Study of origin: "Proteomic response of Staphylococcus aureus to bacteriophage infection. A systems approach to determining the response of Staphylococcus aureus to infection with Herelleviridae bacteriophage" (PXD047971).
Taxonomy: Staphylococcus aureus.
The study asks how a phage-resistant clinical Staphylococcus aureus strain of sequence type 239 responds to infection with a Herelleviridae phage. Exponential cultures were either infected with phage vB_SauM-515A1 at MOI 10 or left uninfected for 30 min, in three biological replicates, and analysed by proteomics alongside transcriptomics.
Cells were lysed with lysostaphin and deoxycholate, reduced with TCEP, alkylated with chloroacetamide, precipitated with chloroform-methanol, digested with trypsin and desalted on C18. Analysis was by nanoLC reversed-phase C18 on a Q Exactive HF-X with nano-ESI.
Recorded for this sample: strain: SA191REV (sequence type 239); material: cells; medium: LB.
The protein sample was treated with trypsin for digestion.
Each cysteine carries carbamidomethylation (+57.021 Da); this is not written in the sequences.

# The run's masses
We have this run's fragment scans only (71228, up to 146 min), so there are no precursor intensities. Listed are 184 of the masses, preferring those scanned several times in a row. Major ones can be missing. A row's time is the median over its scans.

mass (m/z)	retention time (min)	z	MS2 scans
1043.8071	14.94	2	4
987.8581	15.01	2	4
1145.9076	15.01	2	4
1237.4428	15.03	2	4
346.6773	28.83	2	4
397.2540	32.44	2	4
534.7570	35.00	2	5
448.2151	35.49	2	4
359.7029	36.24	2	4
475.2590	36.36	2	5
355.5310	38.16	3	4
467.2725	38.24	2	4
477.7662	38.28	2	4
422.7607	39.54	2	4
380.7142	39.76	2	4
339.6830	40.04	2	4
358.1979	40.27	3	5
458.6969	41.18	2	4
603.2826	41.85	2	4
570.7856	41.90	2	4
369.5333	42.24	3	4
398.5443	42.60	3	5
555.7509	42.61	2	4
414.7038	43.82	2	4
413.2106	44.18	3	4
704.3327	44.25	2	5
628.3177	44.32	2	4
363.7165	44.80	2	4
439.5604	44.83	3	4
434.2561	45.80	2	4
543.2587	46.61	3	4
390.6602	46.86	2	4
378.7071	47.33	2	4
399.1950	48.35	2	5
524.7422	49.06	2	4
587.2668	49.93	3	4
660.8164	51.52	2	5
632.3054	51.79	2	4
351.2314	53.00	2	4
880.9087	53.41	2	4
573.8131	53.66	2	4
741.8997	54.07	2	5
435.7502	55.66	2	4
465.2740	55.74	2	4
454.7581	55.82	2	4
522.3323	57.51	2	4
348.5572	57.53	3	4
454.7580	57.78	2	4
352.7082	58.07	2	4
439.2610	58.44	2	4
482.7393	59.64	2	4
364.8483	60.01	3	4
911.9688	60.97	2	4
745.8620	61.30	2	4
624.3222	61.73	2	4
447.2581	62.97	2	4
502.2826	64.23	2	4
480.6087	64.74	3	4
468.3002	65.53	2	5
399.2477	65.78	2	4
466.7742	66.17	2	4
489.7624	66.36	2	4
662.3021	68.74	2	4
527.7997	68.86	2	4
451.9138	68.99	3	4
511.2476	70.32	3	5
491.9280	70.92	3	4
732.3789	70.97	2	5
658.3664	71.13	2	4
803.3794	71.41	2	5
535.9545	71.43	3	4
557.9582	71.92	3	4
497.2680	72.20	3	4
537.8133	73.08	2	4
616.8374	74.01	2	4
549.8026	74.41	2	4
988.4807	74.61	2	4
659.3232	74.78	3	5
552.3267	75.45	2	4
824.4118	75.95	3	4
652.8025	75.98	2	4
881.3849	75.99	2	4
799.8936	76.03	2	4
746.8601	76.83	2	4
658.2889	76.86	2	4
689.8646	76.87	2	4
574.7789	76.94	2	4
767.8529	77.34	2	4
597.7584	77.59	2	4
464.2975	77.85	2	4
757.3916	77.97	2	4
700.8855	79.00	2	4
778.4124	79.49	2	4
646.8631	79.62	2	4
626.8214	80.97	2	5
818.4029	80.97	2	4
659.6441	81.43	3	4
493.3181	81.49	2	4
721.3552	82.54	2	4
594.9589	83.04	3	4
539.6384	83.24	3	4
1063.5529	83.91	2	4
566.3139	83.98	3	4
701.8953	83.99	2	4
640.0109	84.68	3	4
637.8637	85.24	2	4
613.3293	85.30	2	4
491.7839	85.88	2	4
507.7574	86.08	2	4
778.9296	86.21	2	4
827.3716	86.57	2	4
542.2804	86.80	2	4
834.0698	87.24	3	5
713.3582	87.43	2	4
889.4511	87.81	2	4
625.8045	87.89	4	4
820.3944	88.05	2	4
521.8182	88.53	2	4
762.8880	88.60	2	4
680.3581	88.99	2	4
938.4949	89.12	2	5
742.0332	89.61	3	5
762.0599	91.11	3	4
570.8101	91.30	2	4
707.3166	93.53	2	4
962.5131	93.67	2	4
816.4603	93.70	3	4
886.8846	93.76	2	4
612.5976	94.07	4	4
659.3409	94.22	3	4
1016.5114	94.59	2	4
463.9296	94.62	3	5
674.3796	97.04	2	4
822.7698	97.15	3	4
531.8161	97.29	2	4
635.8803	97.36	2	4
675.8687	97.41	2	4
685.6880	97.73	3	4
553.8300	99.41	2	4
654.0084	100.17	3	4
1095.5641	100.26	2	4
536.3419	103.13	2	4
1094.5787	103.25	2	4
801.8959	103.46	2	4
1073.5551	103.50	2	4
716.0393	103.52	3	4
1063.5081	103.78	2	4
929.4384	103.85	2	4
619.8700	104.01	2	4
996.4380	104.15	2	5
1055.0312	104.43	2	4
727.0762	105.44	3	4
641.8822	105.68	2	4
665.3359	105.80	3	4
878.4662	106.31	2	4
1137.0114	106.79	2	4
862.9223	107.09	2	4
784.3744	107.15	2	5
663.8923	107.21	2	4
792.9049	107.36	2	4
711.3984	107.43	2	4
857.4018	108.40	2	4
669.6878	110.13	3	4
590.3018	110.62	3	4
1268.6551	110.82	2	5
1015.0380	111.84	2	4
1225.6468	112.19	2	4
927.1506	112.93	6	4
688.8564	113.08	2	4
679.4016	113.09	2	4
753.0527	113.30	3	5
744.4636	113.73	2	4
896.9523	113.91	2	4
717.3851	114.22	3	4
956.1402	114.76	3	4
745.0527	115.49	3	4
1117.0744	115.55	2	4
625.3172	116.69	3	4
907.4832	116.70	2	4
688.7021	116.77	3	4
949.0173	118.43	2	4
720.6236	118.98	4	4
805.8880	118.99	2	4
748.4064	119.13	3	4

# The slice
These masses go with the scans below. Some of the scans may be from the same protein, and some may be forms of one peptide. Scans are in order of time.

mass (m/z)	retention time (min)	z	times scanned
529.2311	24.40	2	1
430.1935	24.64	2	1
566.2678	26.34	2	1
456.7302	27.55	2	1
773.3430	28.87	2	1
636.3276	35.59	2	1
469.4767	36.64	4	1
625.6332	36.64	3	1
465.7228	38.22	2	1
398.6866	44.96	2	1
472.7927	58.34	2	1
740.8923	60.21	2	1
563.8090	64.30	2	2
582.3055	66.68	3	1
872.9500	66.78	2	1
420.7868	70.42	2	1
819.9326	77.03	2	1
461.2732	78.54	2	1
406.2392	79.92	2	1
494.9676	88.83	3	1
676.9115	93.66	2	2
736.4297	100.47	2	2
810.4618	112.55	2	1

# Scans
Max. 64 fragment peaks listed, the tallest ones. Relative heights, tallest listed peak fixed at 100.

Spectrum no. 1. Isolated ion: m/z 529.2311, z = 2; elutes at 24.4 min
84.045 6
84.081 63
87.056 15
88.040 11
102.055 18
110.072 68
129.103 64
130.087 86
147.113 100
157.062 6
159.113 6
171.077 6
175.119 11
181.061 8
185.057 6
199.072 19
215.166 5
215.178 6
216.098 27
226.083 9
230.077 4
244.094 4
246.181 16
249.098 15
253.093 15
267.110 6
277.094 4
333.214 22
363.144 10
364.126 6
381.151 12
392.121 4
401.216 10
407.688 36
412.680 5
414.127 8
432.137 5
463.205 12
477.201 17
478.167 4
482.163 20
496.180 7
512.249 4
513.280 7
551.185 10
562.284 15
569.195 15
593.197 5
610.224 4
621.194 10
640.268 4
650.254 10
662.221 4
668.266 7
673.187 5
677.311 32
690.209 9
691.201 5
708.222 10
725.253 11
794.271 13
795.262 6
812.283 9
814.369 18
Peak annotations:
- 147.11: y1
- 246.18: y2
- 333.21: y3
- 562.28: y5
- 677.31: y6
- 814.37: y7
- 407.69: y7²⁺
- 244.09: b2
- 381.15: b3
- 496.18: b4
- 610.22: b5
- 725.25: b6
- 812.28: b7
- 129.10: y1-H2O
- 130.09: y1-NH3
- 463.21: y8-H2O²⁺
- 226.08: b2-H2O
- 363.14: b3-H2O
- 364.13: b3-NH3
- 478.17: b4-H2O
- 593.20: b5-NH3
- 708.22: b6-NH3
- 794.27: b7-H2O
- 795.26: b7-NH3
- 87.06: a1
- 216.10: a2
- 230.08: int(DN)
- 249.10: int(EH-H2O)
- 253.09: int(HD)
- 267.11: int(EH)
- 432.14: int(DNDS)
- 482.16: int(HDND)
- 84.05: imm. E-H2O
- 84.08: imm. K-NH3
- 88.04: imm. D
- 102.06: imm. E
- 110.07: imm. H
Top candidate: NEHDNDSVK - 0.99
Source protein: Elastin-binding protein EbpS (ebpS, A0AB74E6K2)

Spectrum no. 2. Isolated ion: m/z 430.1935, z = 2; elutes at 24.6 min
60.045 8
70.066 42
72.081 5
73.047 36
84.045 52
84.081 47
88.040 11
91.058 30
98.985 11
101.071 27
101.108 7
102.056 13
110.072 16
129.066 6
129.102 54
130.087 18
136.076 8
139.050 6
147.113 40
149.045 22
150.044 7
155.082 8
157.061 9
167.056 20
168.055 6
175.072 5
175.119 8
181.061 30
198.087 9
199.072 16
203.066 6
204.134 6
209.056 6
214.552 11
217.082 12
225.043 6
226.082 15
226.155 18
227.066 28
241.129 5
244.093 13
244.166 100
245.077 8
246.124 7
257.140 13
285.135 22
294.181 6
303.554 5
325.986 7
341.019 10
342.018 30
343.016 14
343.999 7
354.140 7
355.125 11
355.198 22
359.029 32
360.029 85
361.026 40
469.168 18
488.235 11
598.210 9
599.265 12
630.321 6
Peak annotations:
- 147.11: y1
- 244.17: y2
- 488.24: y4
- 244.09: b2
- 129.10: y1-H2O
- 130.09: y1-NH3
- 226.16: y2-H2O
- 355.20: y3-H2O
- 599.27: y5-NH3
- 226.08: b2-H2O
- 227.07: b2-NH3
- 354.14: b3-H2O
- 355.13: b3-NH3
- 469.17: b4-H2O
- 598.21: b5-H2O
- 101.07: a1
- 70.07: imm. P
- 84.05: imm. E-H2O
- 84.08: imm. K-NH3
- 88.04: imm. D
- 101.11: imm. K
- 102.06: imm. E
Top candidate: QDQDEPK - 0.98
Source protein: Elastin-binding protein EbpS (ebpS, A0AB74E6K2)

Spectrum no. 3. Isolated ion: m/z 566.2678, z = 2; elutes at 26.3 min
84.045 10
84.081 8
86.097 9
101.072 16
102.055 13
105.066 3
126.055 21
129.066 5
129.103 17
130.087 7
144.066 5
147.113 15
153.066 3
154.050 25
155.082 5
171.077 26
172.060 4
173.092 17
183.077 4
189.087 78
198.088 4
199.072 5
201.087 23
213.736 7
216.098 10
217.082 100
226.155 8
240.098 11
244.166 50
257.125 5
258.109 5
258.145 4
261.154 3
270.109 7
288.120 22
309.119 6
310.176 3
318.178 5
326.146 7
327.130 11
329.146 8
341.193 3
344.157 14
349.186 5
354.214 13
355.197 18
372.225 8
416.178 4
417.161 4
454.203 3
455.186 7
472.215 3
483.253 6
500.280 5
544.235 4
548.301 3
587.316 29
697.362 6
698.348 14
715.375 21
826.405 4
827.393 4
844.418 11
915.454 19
Peak annotations:
- 147.11: y1
- 244.17: y2
- 372.23: y3
- 500.28: y4
- 587.32: y5
- 715.38: y6
- 844.42: y7
- 915.45: y8
- 217.08: b2
- 288.12: b3
- 417.16: b4
- 129.10: y1-H2O
- 130.09: y1-NH3
- 226.16: y2-H2O
- 354.21: y3-H2O
- 355.20: y3-NH3
- 483.25: y4-NH3
- 697.36: y6-H2O
- 698.35: y6-NH3
- 349.19: y6-H2O²⁺
- 826.41: y7-H2O
- 827.39: y7-NH3
- 199.07: b2-H2O
- 270.11: b3-H2O
- 189.09: a2
- 173.09: int(EA-CO)
- 183.08: int(EA-H2O)
- 198.09: int(QS-H2O)
- 201.09: int(EA)
- 216.10: int(QS)
- 240.10: int(EQ-H2O)
- 257.13: int(QQ)
- 258.11: int(EQ)
- 326.15: int(QSQ-H2O)
- 329.15: int(AEQ)
- 344.16: int(QSQ)
- 416.18: int(AEQS)
- 472.22: int(QSQQ)
- 84.05: imm. E-H2O
- 84.08: imm. K-NH3
- 101.07: imm. Q
- 102.06: imm. E
Top candidate: SEAEQSQQPK - 0.99
Source protein: Elastin-binding protein EbpS (ebpS, A0AB74E6K2)

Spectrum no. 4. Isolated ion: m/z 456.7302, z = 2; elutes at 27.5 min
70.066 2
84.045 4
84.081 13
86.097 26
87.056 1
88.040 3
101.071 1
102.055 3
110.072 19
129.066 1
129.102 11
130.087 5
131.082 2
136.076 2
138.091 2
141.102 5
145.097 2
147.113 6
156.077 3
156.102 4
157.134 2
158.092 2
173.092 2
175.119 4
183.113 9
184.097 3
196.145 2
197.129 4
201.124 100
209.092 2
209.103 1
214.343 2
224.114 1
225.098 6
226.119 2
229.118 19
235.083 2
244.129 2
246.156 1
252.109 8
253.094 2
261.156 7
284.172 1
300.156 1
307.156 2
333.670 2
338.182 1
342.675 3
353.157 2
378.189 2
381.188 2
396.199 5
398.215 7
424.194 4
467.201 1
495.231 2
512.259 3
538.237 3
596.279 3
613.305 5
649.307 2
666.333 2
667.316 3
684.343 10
Peak annotations:
- 147.11: y1
- 261.16: y2
- 398.22: y3
- 512.26: y4
- 613.31: y5
- 307.16: y5²⁺
- 684.34: y6
- 342.68: y6²⁺
- 229.12: b2
- 300.16: b3
- 129.10: y1-H2O
- 130.09: y1-NH3
- 244.13: y2-NH3
- 381.19: y3-NH3
- 495.23: y4-NH3
- 596.28: y5-NH3
- 666.33: y6-H2O
- 667.32: y6-NH3
- 333.67: y6-H2O²⁺
- 88.04: a1
- 201.12: a2
- 145.10: int(AT-CO)
- 173.09: int(AT)
- 224.11: int(NH-CO)
- 252.11: int(NH)
- 353.16: int(TNH)
- 424.19: int(ATNH)
- 467.20: int(TNHN)
- 84.08: imm. K-NH3
- 86.10: imm. L/I
- 87.06: imm. N
- 110.07: imm. H
Top candidate: DLATNHNK - 0.99
Source protein: Elastin-binding protein EbpS (ebpS, A0AB74E6K2)

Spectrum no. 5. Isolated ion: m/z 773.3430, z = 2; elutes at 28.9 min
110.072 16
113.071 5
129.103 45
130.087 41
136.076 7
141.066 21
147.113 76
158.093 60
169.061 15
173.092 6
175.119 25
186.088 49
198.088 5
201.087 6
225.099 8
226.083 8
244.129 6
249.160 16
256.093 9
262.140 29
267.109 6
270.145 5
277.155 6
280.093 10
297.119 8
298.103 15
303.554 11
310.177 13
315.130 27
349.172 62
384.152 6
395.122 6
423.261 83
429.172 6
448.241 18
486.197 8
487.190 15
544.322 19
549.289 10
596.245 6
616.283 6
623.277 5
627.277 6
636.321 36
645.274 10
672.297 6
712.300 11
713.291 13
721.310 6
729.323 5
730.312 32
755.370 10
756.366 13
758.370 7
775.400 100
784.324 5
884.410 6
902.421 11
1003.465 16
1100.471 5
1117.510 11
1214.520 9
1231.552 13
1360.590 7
Peak annotations:
- 147.11: y1
- 262.14: y2
- 349.17: y3
- 448.24: y4
- 549.29: y5
- 636.32: y6
- 902.42: y8
- 1003.47: y9
- 1117.51: y10
- 1231.55: y11
- 616.28: y11²⁺
- 1360.59: y12
- 186.09: b2
- 315.13: b3
- 429.17: b4
- 129.10: y1-H2O
- 130.09: y1-NH3
- 244.13: y2-H2O
- 755.37: y7-H2O
- 884.41: y8-H2O
- 1214.52: y11-NH3
- 672.30: y12-NH3²⁺
- 169.06: b2-NH3
- 297.12: b3-H2O
- 298.10: b3-NH3
- 158.09: a2
- 173.09: int(AE-CO)
- 201.09: int(AE)
- 225.10: int(HS)
- 267.11: int(EH)
- 110.07: imm. H
Top candidate: NAENNTEHSTVSDK - 0.99
Source protein: Elastin-binding protein EbpS (ebpS, A0AB74E6K2)

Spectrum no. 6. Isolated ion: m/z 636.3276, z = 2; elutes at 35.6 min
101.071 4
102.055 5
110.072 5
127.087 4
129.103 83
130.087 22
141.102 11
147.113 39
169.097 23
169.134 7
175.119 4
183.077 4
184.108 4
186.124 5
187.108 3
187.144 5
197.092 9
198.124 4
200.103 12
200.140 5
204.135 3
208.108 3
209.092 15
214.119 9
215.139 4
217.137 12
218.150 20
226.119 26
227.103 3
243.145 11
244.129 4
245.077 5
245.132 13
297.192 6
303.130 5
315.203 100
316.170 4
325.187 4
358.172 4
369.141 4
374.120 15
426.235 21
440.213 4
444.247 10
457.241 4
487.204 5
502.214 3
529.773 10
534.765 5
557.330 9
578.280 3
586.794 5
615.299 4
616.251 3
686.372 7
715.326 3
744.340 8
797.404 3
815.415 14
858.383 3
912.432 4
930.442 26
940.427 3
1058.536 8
Peak annotations:
- 147.11: y1
- 218.15: y2
- 315.20: y3
- 444.25: y4
- 557.33: y5
- 686.37: y6
- 815.42: y7
- 930.44: y8
- 1058.54: y9
- 529.77: y9²⁺
- 586.79: y10²⁺
- 214.12: b2
- 457.24: b4
- 715.33: b6
- 129.10: y1-H2O
- 130.09: y1-NH3
- 200.14: y2-H2O
- 297.19: y3-H2O
- 426.24: y4-H2O
- 797.40: y7-H2O
- 912.43: y8-H2O
- 578.28: y10-NH3²⁺
- 197.09: b2-NH3
- 325.19: b3-NH3
- 440.21: b4-NH3
- 940.43: b8-NH3
- 186.12: a2
- 141.10: int(PA-CO)
- 169.10: int(PA)
- 209.09: int(EP-H2O)
- 227.10: int(EP)
- 243.15: int(NK)
- 244.13: int(KD)
- 245.08: int(DE)
- 358.17: int(NKD)
- 374.12: int(DEE)
- 487.20: int(DEEI)
- 502.21: int(KDEE)
- 102.06: imm. E
Top candidate: VNKDEEIEPAK - 0.99
Source protein: L-lactate permease (lctP_1, A0AAE3D4Q4)

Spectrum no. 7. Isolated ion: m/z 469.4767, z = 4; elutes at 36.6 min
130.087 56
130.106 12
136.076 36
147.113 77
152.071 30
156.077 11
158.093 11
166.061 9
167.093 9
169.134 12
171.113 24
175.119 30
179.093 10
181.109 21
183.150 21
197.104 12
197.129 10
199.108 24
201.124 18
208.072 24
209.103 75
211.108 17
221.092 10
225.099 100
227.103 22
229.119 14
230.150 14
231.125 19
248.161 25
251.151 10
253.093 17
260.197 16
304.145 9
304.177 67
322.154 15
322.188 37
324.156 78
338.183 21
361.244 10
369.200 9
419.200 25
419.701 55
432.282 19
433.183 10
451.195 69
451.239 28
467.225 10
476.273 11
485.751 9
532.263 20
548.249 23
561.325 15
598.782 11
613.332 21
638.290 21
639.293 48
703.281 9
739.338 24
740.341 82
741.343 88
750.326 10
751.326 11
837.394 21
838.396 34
Peak annotations:
- 147.11: y1
- 260.20: y2
- 361.24: y3
- 476.27: y4
- 613.33: y5
- 485.75: y8²⁺
- 225.10: b2
- 322.15: b3
- 451.20: b4
- 548.25: b5
- 130.09: y1-NH3
- 598.78: y10-H2O²⁺
- 304.15: b3-H2O
- 433.18: b4-H2O
- 197.10: a2
- 324.16: int(PEP)
- 467.23: int(HDTI)
Top candidate: SHPEPIEDNDKHDTIK - 0.98
Source protein: Elastin-binding protein EbpS (ebpS, A0AB74E6K2)

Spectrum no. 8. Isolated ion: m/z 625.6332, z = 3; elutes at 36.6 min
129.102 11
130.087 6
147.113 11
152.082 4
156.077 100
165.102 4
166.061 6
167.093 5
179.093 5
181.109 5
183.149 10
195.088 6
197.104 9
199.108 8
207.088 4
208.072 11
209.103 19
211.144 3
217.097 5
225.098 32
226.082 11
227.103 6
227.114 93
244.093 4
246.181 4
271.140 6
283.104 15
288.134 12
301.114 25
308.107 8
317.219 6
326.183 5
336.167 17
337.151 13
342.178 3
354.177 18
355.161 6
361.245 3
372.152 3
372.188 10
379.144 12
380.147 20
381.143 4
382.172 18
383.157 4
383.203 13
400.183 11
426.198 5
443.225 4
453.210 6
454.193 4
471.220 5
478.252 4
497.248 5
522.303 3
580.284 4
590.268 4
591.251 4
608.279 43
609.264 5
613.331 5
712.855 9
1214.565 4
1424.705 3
Same neutral mass as scan 7, at another charge and at about the same time. Recurring here: scan 7's b2, y1, y3 and y5.
Peak annotations:
- 147.11: y1
- 361.25: y3
- 613.33: y5
- 1214.57: y10
- 1424.71: y12
- 712.86: y12²⁺
- 225.10: b2
- 129.10: y1-H2O
- 130.09: y1-NH3
- 207.09: b2-H2O
- 217.10: b4-H2O²⁺
- 197.10: a2
Top candidate: SHPEPIEDNDKHDTIK - 0.55; or SHPEPIEDNDKHETVK - 0.30
Source protein: Elastin-binding protein EbpS (ebpS, A0AB74E6K2), if the peptide is right

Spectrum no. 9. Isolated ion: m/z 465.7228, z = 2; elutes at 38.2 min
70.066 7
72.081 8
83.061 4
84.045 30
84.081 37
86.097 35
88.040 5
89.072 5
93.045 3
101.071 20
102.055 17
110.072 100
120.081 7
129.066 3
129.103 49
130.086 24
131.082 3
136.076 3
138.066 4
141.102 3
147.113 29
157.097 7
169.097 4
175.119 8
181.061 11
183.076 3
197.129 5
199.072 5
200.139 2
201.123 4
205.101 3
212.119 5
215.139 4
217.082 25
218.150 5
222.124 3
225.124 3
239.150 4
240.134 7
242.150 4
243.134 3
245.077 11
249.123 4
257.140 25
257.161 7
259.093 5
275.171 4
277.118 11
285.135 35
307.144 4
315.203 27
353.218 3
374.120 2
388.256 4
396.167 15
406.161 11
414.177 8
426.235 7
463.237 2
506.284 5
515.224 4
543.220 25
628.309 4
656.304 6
Against scan 6, this peptide measures about 341.21 Da lighter. The peaks in common include scan 6's y1, y2 and y3. Moved by the same mass: scan 6's b6 to 374.12 (b3 here).
Peak annotations:
- 147.11: y1
- 218.15: y2
- 315.20: y3
- 245.08: b2
- 374.12: b3
- 129.10: y1-H2O
- 130.09: y1-NH3
- 200.14: y2-H2O
- 201.12: y2-NH3
- 426.24: y4-H2O
- 88.04: a1
- 217.08: a2
- 70.07: imm. P
- 84.05: imm. E-H2O
- 84.08: imm. K-NH3
- 86.10: imm. L/I
- 102.06: imm. E
Top candidate: DEEIEPAK - 0.99
Source protein: L-lactate permease (lctP_1, A0AAE3D4Q4)
Likely co-fragmented peptide: HFEELQK [z=2] - y2 275.17, b2 285.14, y3 388.26, b3 414.18, b4 543.22, b5 656.30

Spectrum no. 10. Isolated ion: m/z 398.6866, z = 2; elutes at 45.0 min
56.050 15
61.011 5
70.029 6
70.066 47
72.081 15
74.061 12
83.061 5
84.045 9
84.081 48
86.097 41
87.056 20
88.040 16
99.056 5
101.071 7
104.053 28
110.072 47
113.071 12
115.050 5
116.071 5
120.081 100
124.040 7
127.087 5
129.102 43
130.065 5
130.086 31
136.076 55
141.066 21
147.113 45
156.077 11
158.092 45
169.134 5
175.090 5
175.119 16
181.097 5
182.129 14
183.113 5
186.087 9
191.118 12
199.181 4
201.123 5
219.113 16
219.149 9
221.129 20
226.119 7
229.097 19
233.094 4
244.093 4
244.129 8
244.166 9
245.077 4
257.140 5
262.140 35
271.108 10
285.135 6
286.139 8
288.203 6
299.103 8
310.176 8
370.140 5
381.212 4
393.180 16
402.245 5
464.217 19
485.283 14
Peak annotations:
- 147.11: y1
- 262.14: y2
- 393.18: y3
- 464.22: y4
- 186.09: b2
- 129.10: y1-H2O
- 130.09: y1-NH3
- 244.13: y2-H2O
- 87.06: a1
- 158.09: a2
- 84.08: imm. K-NH3
- 88.04: imm. D
- 104.05: imm. M
- 120.08: imm. F
Top candidate: NAFAMDK - 0.99
Source protein: Elastin-binding protein EbpS (ebpS, A0AB74E6K2)

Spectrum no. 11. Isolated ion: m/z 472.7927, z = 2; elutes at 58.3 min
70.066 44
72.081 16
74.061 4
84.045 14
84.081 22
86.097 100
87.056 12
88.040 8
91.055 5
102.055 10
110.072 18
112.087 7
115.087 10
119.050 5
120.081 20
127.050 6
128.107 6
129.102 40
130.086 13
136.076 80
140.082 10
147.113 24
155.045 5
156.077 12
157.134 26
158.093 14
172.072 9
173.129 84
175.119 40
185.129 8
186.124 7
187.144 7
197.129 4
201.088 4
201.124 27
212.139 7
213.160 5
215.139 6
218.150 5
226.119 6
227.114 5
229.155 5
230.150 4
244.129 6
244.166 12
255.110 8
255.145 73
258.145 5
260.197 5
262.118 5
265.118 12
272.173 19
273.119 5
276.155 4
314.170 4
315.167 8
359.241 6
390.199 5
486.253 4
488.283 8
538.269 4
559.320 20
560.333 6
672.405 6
Peak annotations:
- 147.11: y1
- 560.33: y6
- 201.12: b2
- 129.10: y1-H2O
- 130.09: y1-NH3
- 229.16: y2-NH3
- 173.13: a2
- 244.17: a3
- 226.12: int(ATA-H2O)
- 244.13: int(ATA)
- 315.17: int(ATAA)
- 72.08: imm. V
- 74.06: imm. T
- 84.08: imm. K-NH3
- 86.10: imm. L/I
Top candidate: SIAIATAAVK - 0.25
Source protein: L-lactate permease (lctP_1, A0AAE3D4Q4), if the peptide is right

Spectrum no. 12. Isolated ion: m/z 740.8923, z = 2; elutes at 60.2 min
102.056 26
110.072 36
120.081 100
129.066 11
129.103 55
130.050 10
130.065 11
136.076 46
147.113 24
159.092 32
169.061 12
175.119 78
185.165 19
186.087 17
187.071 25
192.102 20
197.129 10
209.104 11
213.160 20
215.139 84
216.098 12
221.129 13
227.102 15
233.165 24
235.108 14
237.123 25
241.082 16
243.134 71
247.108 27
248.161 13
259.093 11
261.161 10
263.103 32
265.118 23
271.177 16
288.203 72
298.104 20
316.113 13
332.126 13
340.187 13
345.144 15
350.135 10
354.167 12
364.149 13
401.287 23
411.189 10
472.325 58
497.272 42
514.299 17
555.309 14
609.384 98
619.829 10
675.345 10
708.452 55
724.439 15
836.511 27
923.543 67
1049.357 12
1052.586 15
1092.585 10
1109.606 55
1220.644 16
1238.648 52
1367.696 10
Peak annotations:
- 175.12: y1
- 288.20: y2
- 401.29: y3
- 472.33: y4
- 609.38: y5
- 708.45: y6
- 836.51: y7
- 923.54: y8
- 1052.59: y9
- 1109.61: y10
- 555.31: y10²⁺
- 1238.65: y11
- 619.83: y11²⁺
- 1367.70: y12
- 243.13: b2
- 271.18: y2-NH3
- 1092.59: y10-NH3
- 1220.64: y11-H2O
- 675.35: y12-H2O²⁺
- 354.17: b3-H2O
- 411.19: b4-H2O
- 215.14: a2
- 169.06: int(EG-H2O)
- 187.07: int(EG)
- 209.10: int(HA)
- 216.10: int(SQ)
- 241.08: int(EE-H2O)
- 259.09: int(EE)
- 298.10: int(EEG-H2O)
- 316.11: int(EEG)
- 345.14: int(ESQ)
- 102.06: imm. E
- 110.07: imm. H
Top candidate: IEEGESQVHALLR - 0.99
Source protein: NUDIX domain-containing protein (GF572_00550, A0A6A8FTF6)

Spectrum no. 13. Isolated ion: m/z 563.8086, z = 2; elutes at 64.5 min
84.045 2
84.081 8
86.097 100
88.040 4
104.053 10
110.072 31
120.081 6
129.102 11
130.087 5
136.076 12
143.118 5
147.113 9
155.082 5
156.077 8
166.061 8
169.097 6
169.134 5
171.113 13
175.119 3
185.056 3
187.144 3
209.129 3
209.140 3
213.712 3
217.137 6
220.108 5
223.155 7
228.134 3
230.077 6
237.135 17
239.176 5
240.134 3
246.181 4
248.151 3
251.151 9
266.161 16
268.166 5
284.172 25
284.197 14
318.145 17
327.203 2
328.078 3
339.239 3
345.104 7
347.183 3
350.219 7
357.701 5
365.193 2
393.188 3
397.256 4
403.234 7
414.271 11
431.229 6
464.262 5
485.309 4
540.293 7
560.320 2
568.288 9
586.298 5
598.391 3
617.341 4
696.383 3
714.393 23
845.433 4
Peak annotations:
- 147.11: y1
- 246.18: y2
- 414.27: y4
- 485.31: y5
- 598.39: y6
- 230.08: b2
- 345.10: b3
- 129.10: y1-H2O
- 130.09: y1-NH3
- 328.08: b3-NH3
- 88.04: a1
- 240.13: int(APA)
- 268.17: int(PAV)
- 84.08: imm. K-NH3
- 86.10: imm. L/I
Top candidate: DNDALIAPAVK - 0.99
Source protein: NUDIX domain-containing protein (GF572_00550, A0A6A8FTF6)

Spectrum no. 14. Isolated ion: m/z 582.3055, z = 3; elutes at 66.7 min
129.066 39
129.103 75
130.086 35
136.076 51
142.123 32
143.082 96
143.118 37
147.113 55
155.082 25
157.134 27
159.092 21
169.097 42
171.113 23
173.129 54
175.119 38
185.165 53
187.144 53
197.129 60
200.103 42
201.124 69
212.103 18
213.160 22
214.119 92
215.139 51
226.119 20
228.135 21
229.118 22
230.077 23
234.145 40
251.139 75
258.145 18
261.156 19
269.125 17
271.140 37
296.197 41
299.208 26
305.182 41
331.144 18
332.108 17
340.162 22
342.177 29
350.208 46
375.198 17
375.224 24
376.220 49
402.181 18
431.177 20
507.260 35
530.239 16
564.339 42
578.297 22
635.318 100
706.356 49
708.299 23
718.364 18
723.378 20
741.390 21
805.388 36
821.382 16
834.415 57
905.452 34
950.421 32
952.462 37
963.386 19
Peak annotations:
- 147.11: y1
- 234.15: y2
- 305.18: y3
- 376.22: y4
- 507.26: y5
- 578.30: y6
- 635.32: y7
- 706.36: y8
- 834.42: y10
- 905.45: y11
- 143.08: b2
- 214.12: b3
- 741.39: b10
- 129.10: y1-H2O
- 130.09: y1-NH3
- 723.38: b10-H2O
- 200.10: int(AGA)
- 228.14: int(AGV)
- 271.14: int(AGAA)
- 331.14: int(AGAM)
Top candidate: AAAIGAGTAGVAGAAGAMAASK - 0.99
Source protein: Elastin-binding protein EbpS (ebpS, A0AB74E6K2)
Likely co-fragmented peptide: VIELSMDEAR [z=2] - y1 175.12, b2 213.16, y3 375.20, y6 708.30, y7 821.38, y8 950.42

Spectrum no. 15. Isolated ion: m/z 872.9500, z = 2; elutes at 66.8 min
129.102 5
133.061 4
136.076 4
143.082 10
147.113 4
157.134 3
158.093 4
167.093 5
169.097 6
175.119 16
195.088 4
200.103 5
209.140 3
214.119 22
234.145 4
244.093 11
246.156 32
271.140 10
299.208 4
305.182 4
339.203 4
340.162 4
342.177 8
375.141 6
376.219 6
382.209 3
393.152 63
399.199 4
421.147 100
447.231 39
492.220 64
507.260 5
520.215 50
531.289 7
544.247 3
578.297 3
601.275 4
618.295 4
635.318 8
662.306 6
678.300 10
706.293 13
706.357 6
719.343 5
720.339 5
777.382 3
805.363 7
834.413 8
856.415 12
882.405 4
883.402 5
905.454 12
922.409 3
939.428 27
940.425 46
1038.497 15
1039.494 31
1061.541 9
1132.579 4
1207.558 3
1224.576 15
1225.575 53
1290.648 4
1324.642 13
Same neutral mass as scan 14, in a different charge state and at about the same time. Recurring here: that scan's y3, y4, y5, y6, y7, y8, y10 and y11.
Peak annotations:
- 147.11: y1
- 234.15: y2
- 305.18: y3
- 376.22: y4
- 507.26: y5
- 578.30: y6
- 635.32: y7
- 706.36: y8
- 834.41: y10
- 905.45: y11
- 1061.54: y13
- 1132.58: y14
- 1290.65: y16
- 143.08: b2
- 214.12: b3
- 129.10: y1-H2O
- 618.30: y7-NH3
Top candidate: AAAIGAGTAGVAGAAGAMAASK - 0.90
Source protein: Elastin-binding protein EbpS (ebpS, A0AB74E6K2)

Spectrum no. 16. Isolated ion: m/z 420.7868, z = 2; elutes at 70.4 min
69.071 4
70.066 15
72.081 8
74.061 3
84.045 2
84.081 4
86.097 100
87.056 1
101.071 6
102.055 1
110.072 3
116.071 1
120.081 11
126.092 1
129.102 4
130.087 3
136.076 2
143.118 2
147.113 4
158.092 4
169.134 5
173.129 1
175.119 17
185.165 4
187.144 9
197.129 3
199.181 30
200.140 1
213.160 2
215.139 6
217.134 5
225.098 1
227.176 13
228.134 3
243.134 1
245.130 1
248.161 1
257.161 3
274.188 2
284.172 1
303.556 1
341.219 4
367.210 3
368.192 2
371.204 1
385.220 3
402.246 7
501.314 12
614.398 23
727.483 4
Peak annotations:
- 175.12: y1
- 274.19: y2
- 402.25: y3
- 501.31: y4
- 614.40: y5
- 727.48: y6
- 227.18: b2
- 158.09: y1-NH3
- 257.16: y2-NH3
- 385.22: y3-NH3
- 199.18: a2
- 185.17: int(LV-CO)
- 200.14: int(VQ-CO)
- 213.16: int(LV)
- 228.13: int(VQ)
- 341.22: int(LVQ)
- 72.08: imm. V
- 84.05: imm. Q-NH3
- 86.10: imm. L/I
- 101.07: imm. Q
Top candidate: ILLVQVR - 0.99
Source protein: NUDIX domain-containing protein (GF572_00550, A0A6A8FTF6)

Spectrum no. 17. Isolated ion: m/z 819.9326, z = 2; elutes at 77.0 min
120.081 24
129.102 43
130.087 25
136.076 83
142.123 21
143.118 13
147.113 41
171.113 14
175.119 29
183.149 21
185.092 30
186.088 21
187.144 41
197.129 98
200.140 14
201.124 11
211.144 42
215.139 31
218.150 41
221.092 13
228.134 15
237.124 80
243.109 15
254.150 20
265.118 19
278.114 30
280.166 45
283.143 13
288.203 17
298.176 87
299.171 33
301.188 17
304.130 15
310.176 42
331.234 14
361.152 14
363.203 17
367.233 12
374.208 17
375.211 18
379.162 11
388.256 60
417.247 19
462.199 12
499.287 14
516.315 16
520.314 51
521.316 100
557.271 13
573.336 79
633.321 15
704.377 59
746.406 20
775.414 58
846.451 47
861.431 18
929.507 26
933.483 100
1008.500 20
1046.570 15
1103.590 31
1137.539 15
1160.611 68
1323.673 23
Peak annotations:
- 147.11: y1
- 218.15: y2
- 331.23: y3
- 388.26: y4
- 516.32: y5
- 573.34: y6
- 704.38: y7
- 775.41: y8
- 846.45: y9
- 933.48: y10
- 1046.57: y11
- 1103.59: y12
- 1160.61: y13
- 1323.67: y14
- 215.14: b2
- 129.10: y1-H2O
- 130.09: y1-NH3
- 200.14: y2-H2O
- 201.12: y2-NH3
- 499.29: y5-NH3
- 197.13: b2-H2O
- 298.18: b3-H2O
- 187.14: a2
- 143.12: int(GL-CO)
- 171.11: int(GL)
- 186.09: int(GQ)
- 221.09: int(YG)
- 228.13: int(GGL)
- 237.12: int(TY-CO)
- 243.11: int(GQG)
- 265.12: int(TY)
- 278.11: int(YGG)
- 299.17: int(QGI)
- 361.15: int(SAAM)
- 379.16: int(TYGG)
- 136.08: imm. Y
Top candidate: ITTYGGLSAAMGQGIAK - 0.99
Source protein: L-lactate permease (lctP_1, A0AAE3D4Q4)

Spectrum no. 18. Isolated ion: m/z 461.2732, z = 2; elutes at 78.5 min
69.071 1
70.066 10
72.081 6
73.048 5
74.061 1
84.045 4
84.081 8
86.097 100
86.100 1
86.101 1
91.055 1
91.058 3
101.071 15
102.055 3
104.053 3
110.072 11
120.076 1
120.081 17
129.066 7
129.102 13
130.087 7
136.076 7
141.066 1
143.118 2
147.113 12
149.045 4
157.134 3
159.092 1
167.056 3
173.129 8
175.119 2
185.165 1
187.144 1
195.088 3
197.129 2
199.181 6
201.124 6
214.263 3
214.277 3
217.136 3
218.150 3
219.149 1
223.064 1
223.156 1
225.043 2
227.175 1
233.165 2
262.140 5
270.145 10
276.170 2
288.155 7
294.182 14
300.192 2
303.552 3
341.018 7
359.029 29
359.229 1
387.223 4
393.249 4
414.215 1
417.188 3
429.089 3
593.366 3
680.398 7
Peak annotations:
- 147.11: y1
- 294.18: y2
- 393.25: y3
- 593.37: y5
- 680.40: y6
- 129.07: b2
- 129.10: y1-H2O
- 130.09: y1-NH3
- 276.17: y2-H2O
- 101.07: a2
- 173.13: int(LS-CO)
- 201.12: int(LS)
- 270.15: int(LSS-H2O)
- 288.16: int(LSS)
- 300.19: int(SLV)
- 387.22: int(SSLV)
- 72.08: imm. V
- 84.08: imm. K-NH3
- 86.10: imm. L/I
- 120.08: imm. F
Top candidate: GALSSLVFK - 0.99
Source protein: L-lactate permease (lctP_1, A0AAE3D4Q4)

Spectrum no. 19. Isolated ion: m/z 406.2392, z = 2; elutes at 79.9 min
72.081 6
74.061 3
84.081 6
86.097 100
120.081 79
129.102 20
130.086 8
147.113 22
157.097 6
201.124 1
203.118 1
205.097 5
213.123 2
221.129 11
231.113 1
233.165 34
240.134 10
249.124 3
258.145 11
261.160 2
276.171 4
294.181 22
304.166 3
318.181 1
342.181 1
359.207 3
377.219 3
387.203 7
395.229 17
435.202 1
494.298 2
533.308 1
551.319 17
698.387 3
Peak annotations:
- 147.11: y1
- 294.18: y2
- 395.23: y3
- 494.30: y4
- 551.32: y5
- 698.39: y6
- 261.16: b2
- 318.18: b3
- 129.10: y1-H2O
- 130.09: y1-NH3
- 276.17: y2-H2O
- 377.22: y3-H2O
- 533.31: y5-H2O
- 233.17: a2
- 157.10: int(GV)
- 201.12: int(VT)
- 205.10: int(FG)
- 221.13: int(TF-CO)
- 231.11: int(TF-H2O)
- 240.13: int(GVT-H2O)
- 249.12: int(TF)
- 258.15: int(GVT)
- 304.17: int(FGV)
- 72.08: imm. V
- 74.06: imm. T
- 84.08: imm. K-NH3
- 86.10: imm. L/I
- 120.08: imm. F
Top candidate: LFGVTFK - 0.99
Source protein: L-lactate permease (lctP_1, A0AAE3D4Q4)

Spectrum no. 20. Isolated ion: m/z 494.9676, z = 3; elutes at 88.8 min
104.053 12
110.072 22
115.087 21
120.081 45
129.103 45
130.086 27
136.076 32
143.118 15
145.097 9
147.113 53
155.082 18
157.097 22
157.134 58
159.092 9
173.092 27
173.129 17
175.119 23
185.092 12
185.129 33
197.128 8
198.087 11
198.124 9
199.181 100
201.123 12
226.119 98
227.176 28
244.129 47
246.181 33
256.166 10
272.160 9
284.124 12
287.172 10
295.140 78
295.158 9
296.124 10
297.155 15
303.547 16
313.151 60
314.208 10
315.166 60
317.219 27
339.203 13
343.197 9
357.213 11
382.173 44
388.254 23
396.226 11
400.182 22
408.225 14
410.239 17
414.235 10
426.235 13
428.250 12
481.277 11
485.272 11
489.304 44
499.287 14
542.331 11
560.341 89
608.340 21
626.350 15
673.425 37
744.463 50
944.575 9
Peak annotations:
- 147.11: y1
- 246.18: y2
- 317.22: y3
- 388.25: y4
- 489.30: y5
- 560.34: y6
- 673.43: y7
- 744.46: y8
- 944.58: y10
- 227.18: b2
- 314.21: b3
- 626.35: b6
- 129.10: y1-H2O
- 130.09: y1-NH3
- 542.33: y6-H2O
- 272.16: y6-NH3²⁺
- 608.34: b6-H2O
- 199.18: a2
- 226.12: int(ATA-H2O)
- 244.13: int(ATA)
- 256.17: int(AIA)
- 295.14: int(SPQ-H2O)
- 313.15: int(SPQ)
- 315.17: int(ATAA)
- 343.20: int(TAAV)
- 357.21: int(AIAT)
- 400.18: int(SPQS)
- 426.24: int(ISPQ)
Top candidate: LISPQSIAIATAAVK - 0.99
Source protein: L-lactate permease (lctP_1, A0AAE3D4Q4)

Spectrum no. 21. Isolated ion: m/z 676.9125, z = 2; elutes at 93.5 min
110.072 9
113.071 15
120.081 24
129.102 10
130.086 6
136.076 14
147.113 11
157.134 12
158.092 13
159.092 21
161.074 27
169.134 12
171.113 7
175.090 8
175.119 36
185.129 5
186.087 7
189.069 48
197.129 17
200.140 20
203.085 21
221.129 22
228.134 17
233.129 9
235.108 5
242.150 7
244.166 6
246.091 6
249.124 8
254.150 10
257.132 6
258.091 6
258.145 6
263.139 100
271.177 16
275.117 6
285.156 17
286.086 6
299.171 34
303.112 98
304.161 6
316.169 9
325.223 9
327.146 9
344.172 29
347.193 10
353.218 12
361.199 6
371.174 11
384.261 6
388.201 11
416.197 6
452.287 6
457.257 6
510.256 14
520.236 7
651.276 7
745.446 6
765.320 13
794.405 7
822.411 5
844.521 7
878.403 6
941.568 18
Peak annotations:
- 147.11: y1
- 745.45: y7
- 844.52: y8
- 941.57: y9
- 242.15: b3
- 299.17: b4
- 129.10: y1-H2O
- 130.09: y1-NH3
- 271.18: a4
Top candidate: GAIGIPVGVVETLK - 0.90
Source protein: L-lactate permease (lctP_1, A0AAE3D4Q4)

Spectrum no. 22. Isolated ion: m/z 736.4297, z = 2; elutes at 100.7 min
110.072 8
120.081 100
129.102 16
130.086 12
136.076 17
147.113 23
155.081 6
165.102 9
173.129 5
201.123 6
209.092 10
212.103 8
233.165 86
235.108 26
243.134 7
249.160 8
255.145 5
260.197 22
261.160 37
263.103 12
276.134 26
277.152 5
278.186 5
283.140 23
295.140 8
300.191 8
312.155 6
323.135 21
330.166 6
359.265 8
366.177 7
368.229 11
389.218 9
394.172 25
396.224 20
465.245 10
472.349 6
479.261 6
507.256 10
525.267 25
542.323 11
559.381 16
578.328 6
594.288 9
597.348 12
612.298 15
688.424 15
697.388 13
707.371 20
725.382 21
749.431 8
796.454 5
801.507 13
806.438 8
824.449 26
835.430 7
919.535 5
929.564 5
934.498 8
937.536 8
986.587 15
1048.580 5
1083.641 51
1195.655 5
Peak annotations:
- 147.11: y1
- 260.20: y2
- 359.27: y3
- 472.35: y4
- 559.38: y5
- 688.42: y6
- 801.51: y7
- 929.56: y9
- 986.59: y10
- 1083.64: y11
- 542.32: y11²⁺
- 261.16: b2
- 389.22: b3
- 129.10: y1-H2O
- 130.09: y1-NH3
- 597.35: y12-H2O²⁺
- 233.17: a2
- 155.08: int(PG)
- 173.13: int(SL-CO)
- 201.12: int(SL)
- 212.10: int(PGG)
- 243.13: int(LE)
- 276.13: int(FQ)
- 283.14: int(QPG)
- 300.19: int(SLV)
- 312.16: int(LES-H2O)
- 330.17: int(LES)
- 396.22: int(PGGAL)
- 525.27: int(PGGALE)
- 120.08: imm. F
Top candidate: LFQPGGALESLVIK - 0.50; or LFQPGGALESLVLK - 0.50
Source protein: a variant or close relative of L-lactate permease (lctP_1, A0AAE3D4Q4)

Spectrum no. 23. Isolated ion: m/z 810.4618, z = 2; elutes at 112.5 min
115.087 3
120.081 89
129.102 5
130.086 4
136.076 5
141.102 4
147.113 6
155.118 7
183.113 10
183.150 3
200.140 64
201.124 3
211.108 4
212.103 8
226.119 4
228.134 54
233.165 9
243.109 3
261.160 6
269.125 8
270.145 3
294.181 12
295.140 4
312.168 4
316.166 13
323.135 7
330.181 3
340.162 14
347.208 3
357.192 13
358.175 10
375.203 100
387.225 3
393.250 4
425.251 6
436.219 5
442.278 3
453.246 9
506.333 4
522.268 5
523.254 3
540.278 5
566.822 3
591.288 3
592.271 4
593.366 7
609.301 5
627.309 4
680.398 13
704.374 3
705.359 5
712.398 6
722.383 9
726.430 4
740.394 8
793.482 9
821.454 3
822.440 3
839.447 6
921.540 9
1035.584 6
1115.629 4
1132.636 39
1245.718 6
Against scan 18, this peptide measures about 698.38 Da heavier. Recurring here: that scan's y1, y2, y3, y5 and y6.
Peak annotations:
- 147.11: y1
- 294.18: y2
- 393.25: y3
- 506.33: y4
- 593.37: y5
- 680.40: y6
- 793.48: y7
- 921.54: y9
- 1035.58: y10
- 1132.64: y11
- 566.82: y11²⁺
- 1245.72: y12
- 228.13: b2
- 375.20: b3
- 129.10: y1-H2O
- 130.09: y1-NH3
- 211.11: b2-NH3
- 357.19: b3-H2O
- 358.18: b3-NH3
- 200.14: a2
- 347.21: a3
- 183.11: int(LS-H2O)
- 201.12: int(LS)
- 212.10: int(PN)
- 233.17: int(LF-CO)
- 243.11: int(NGA)
- 261.16: int(LF)
- 269.13: int(PNG)
- 340.16: int(PNGA)
- 387.23: int(SSLV)
- 453.25: int(PNGAL)
- 540.28: int(PNGALS)
- 120.08: imm. F
Top candidate: NLFLPNGALSSLVFK - 0.99
Source protein: L-lactate permease (lctP_1, A0AAE3D4Q4)

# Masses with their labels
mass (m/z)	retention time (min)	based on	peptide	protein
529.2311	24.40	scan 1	NEHDNDSVK	ebpS
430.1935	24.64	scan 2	QDQDEPK	ebpS
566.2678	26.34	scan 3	SEAEQSQQPK	ebpS
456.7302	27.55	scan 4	DLATNHNK	ebpS
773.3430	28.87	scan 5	NAENNTEHSTVSDK	ebpS
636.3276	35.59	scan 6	VNKDEEIEPAK	L-lactate permease (A0AAE3D4Q4)
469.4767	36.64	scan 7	SHPEPIEDNDKHDTIK	ebpS
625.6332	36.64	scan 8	SHPEPIEDNDKHDTIK (uncertain)	ebpS, if the peptide is right
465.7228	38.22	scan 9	DEEIEPAK	L-lactate permease (A0AAE3D4Q4)
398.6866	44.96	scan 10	NAFAMDK	ebpS
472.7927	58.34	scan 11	SIAIATAAVK (only a guess)	L-lactate permease (A0AAE3D4Q4), if the peptide is right
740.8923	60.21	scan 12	IEEGESQVHALLR	NUDIX domain-containing protein (A0A6A8FTF6)
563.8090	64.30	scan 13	DNDALIAPAVK	NUDIX domain-containing protein (A0A6A8FTF6)
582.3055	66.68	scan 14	AAAIGAGTAGVAGAAGAMAASK	ebpS
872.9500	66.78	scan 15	AAAIGAGTAGVAGAAGAMAASK	ebpS
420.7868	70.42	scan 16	ILLVQVR	NUDIX domain-containing protein (A0A6A8FTF6)
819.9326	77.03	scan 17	ITTYGGLSAAMGQGIAK	L-lactate permease (A0AAE3D4Q4)
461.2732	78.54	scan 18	GALSSLVFK	L-lactate permease (A0AAE3D4Q4)
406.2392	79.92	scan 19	LFGVTFK	L-lactate permease (A0AAE3D4Q4)
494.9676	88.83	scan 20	LISPQSIAIATAAVK	L-lactate permease (A0AAE3D4Q4)
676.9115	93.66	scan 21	GAIGIPVGVVETLK	L-lactate permease (A0AAE3D4Q4)
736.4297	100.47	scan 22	LFQPGGALESLVIK (I or L uncertain)	a variant or close relative of L-lactate permease (A0AAE3D4Q4)
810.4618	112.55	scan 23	NLFLPNGALSSLVFK	L-lactate permease (A0AAE3D4Q4)

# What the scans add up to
- Scans 1, 2, 3, 4, 5, 7, 10, 14 and 15: 8 peptides of Elastin-binding protein EbpS (ebpS, A0AB74E6K2). These scans cover residues 61-68, 121-167, 182-197 and 205-226 of its 488 residues. Scan 8 may belong here too.
- Scans 6, 9, 17, 18, 19, 20, 21, 22 and 23: 9 peptides of L-lactate permease (lctP_1, A0AAE3D4Q4) or of its close relatives. Scan 11 may belong here too.
- Scans 12, 13 and 16: 3 peptides of NUDIX domain-containing protein (GF572_00550, A0A6A8FTF6). These scans cover residues 15-21, 33-45 and 109-119 of its 131 residues.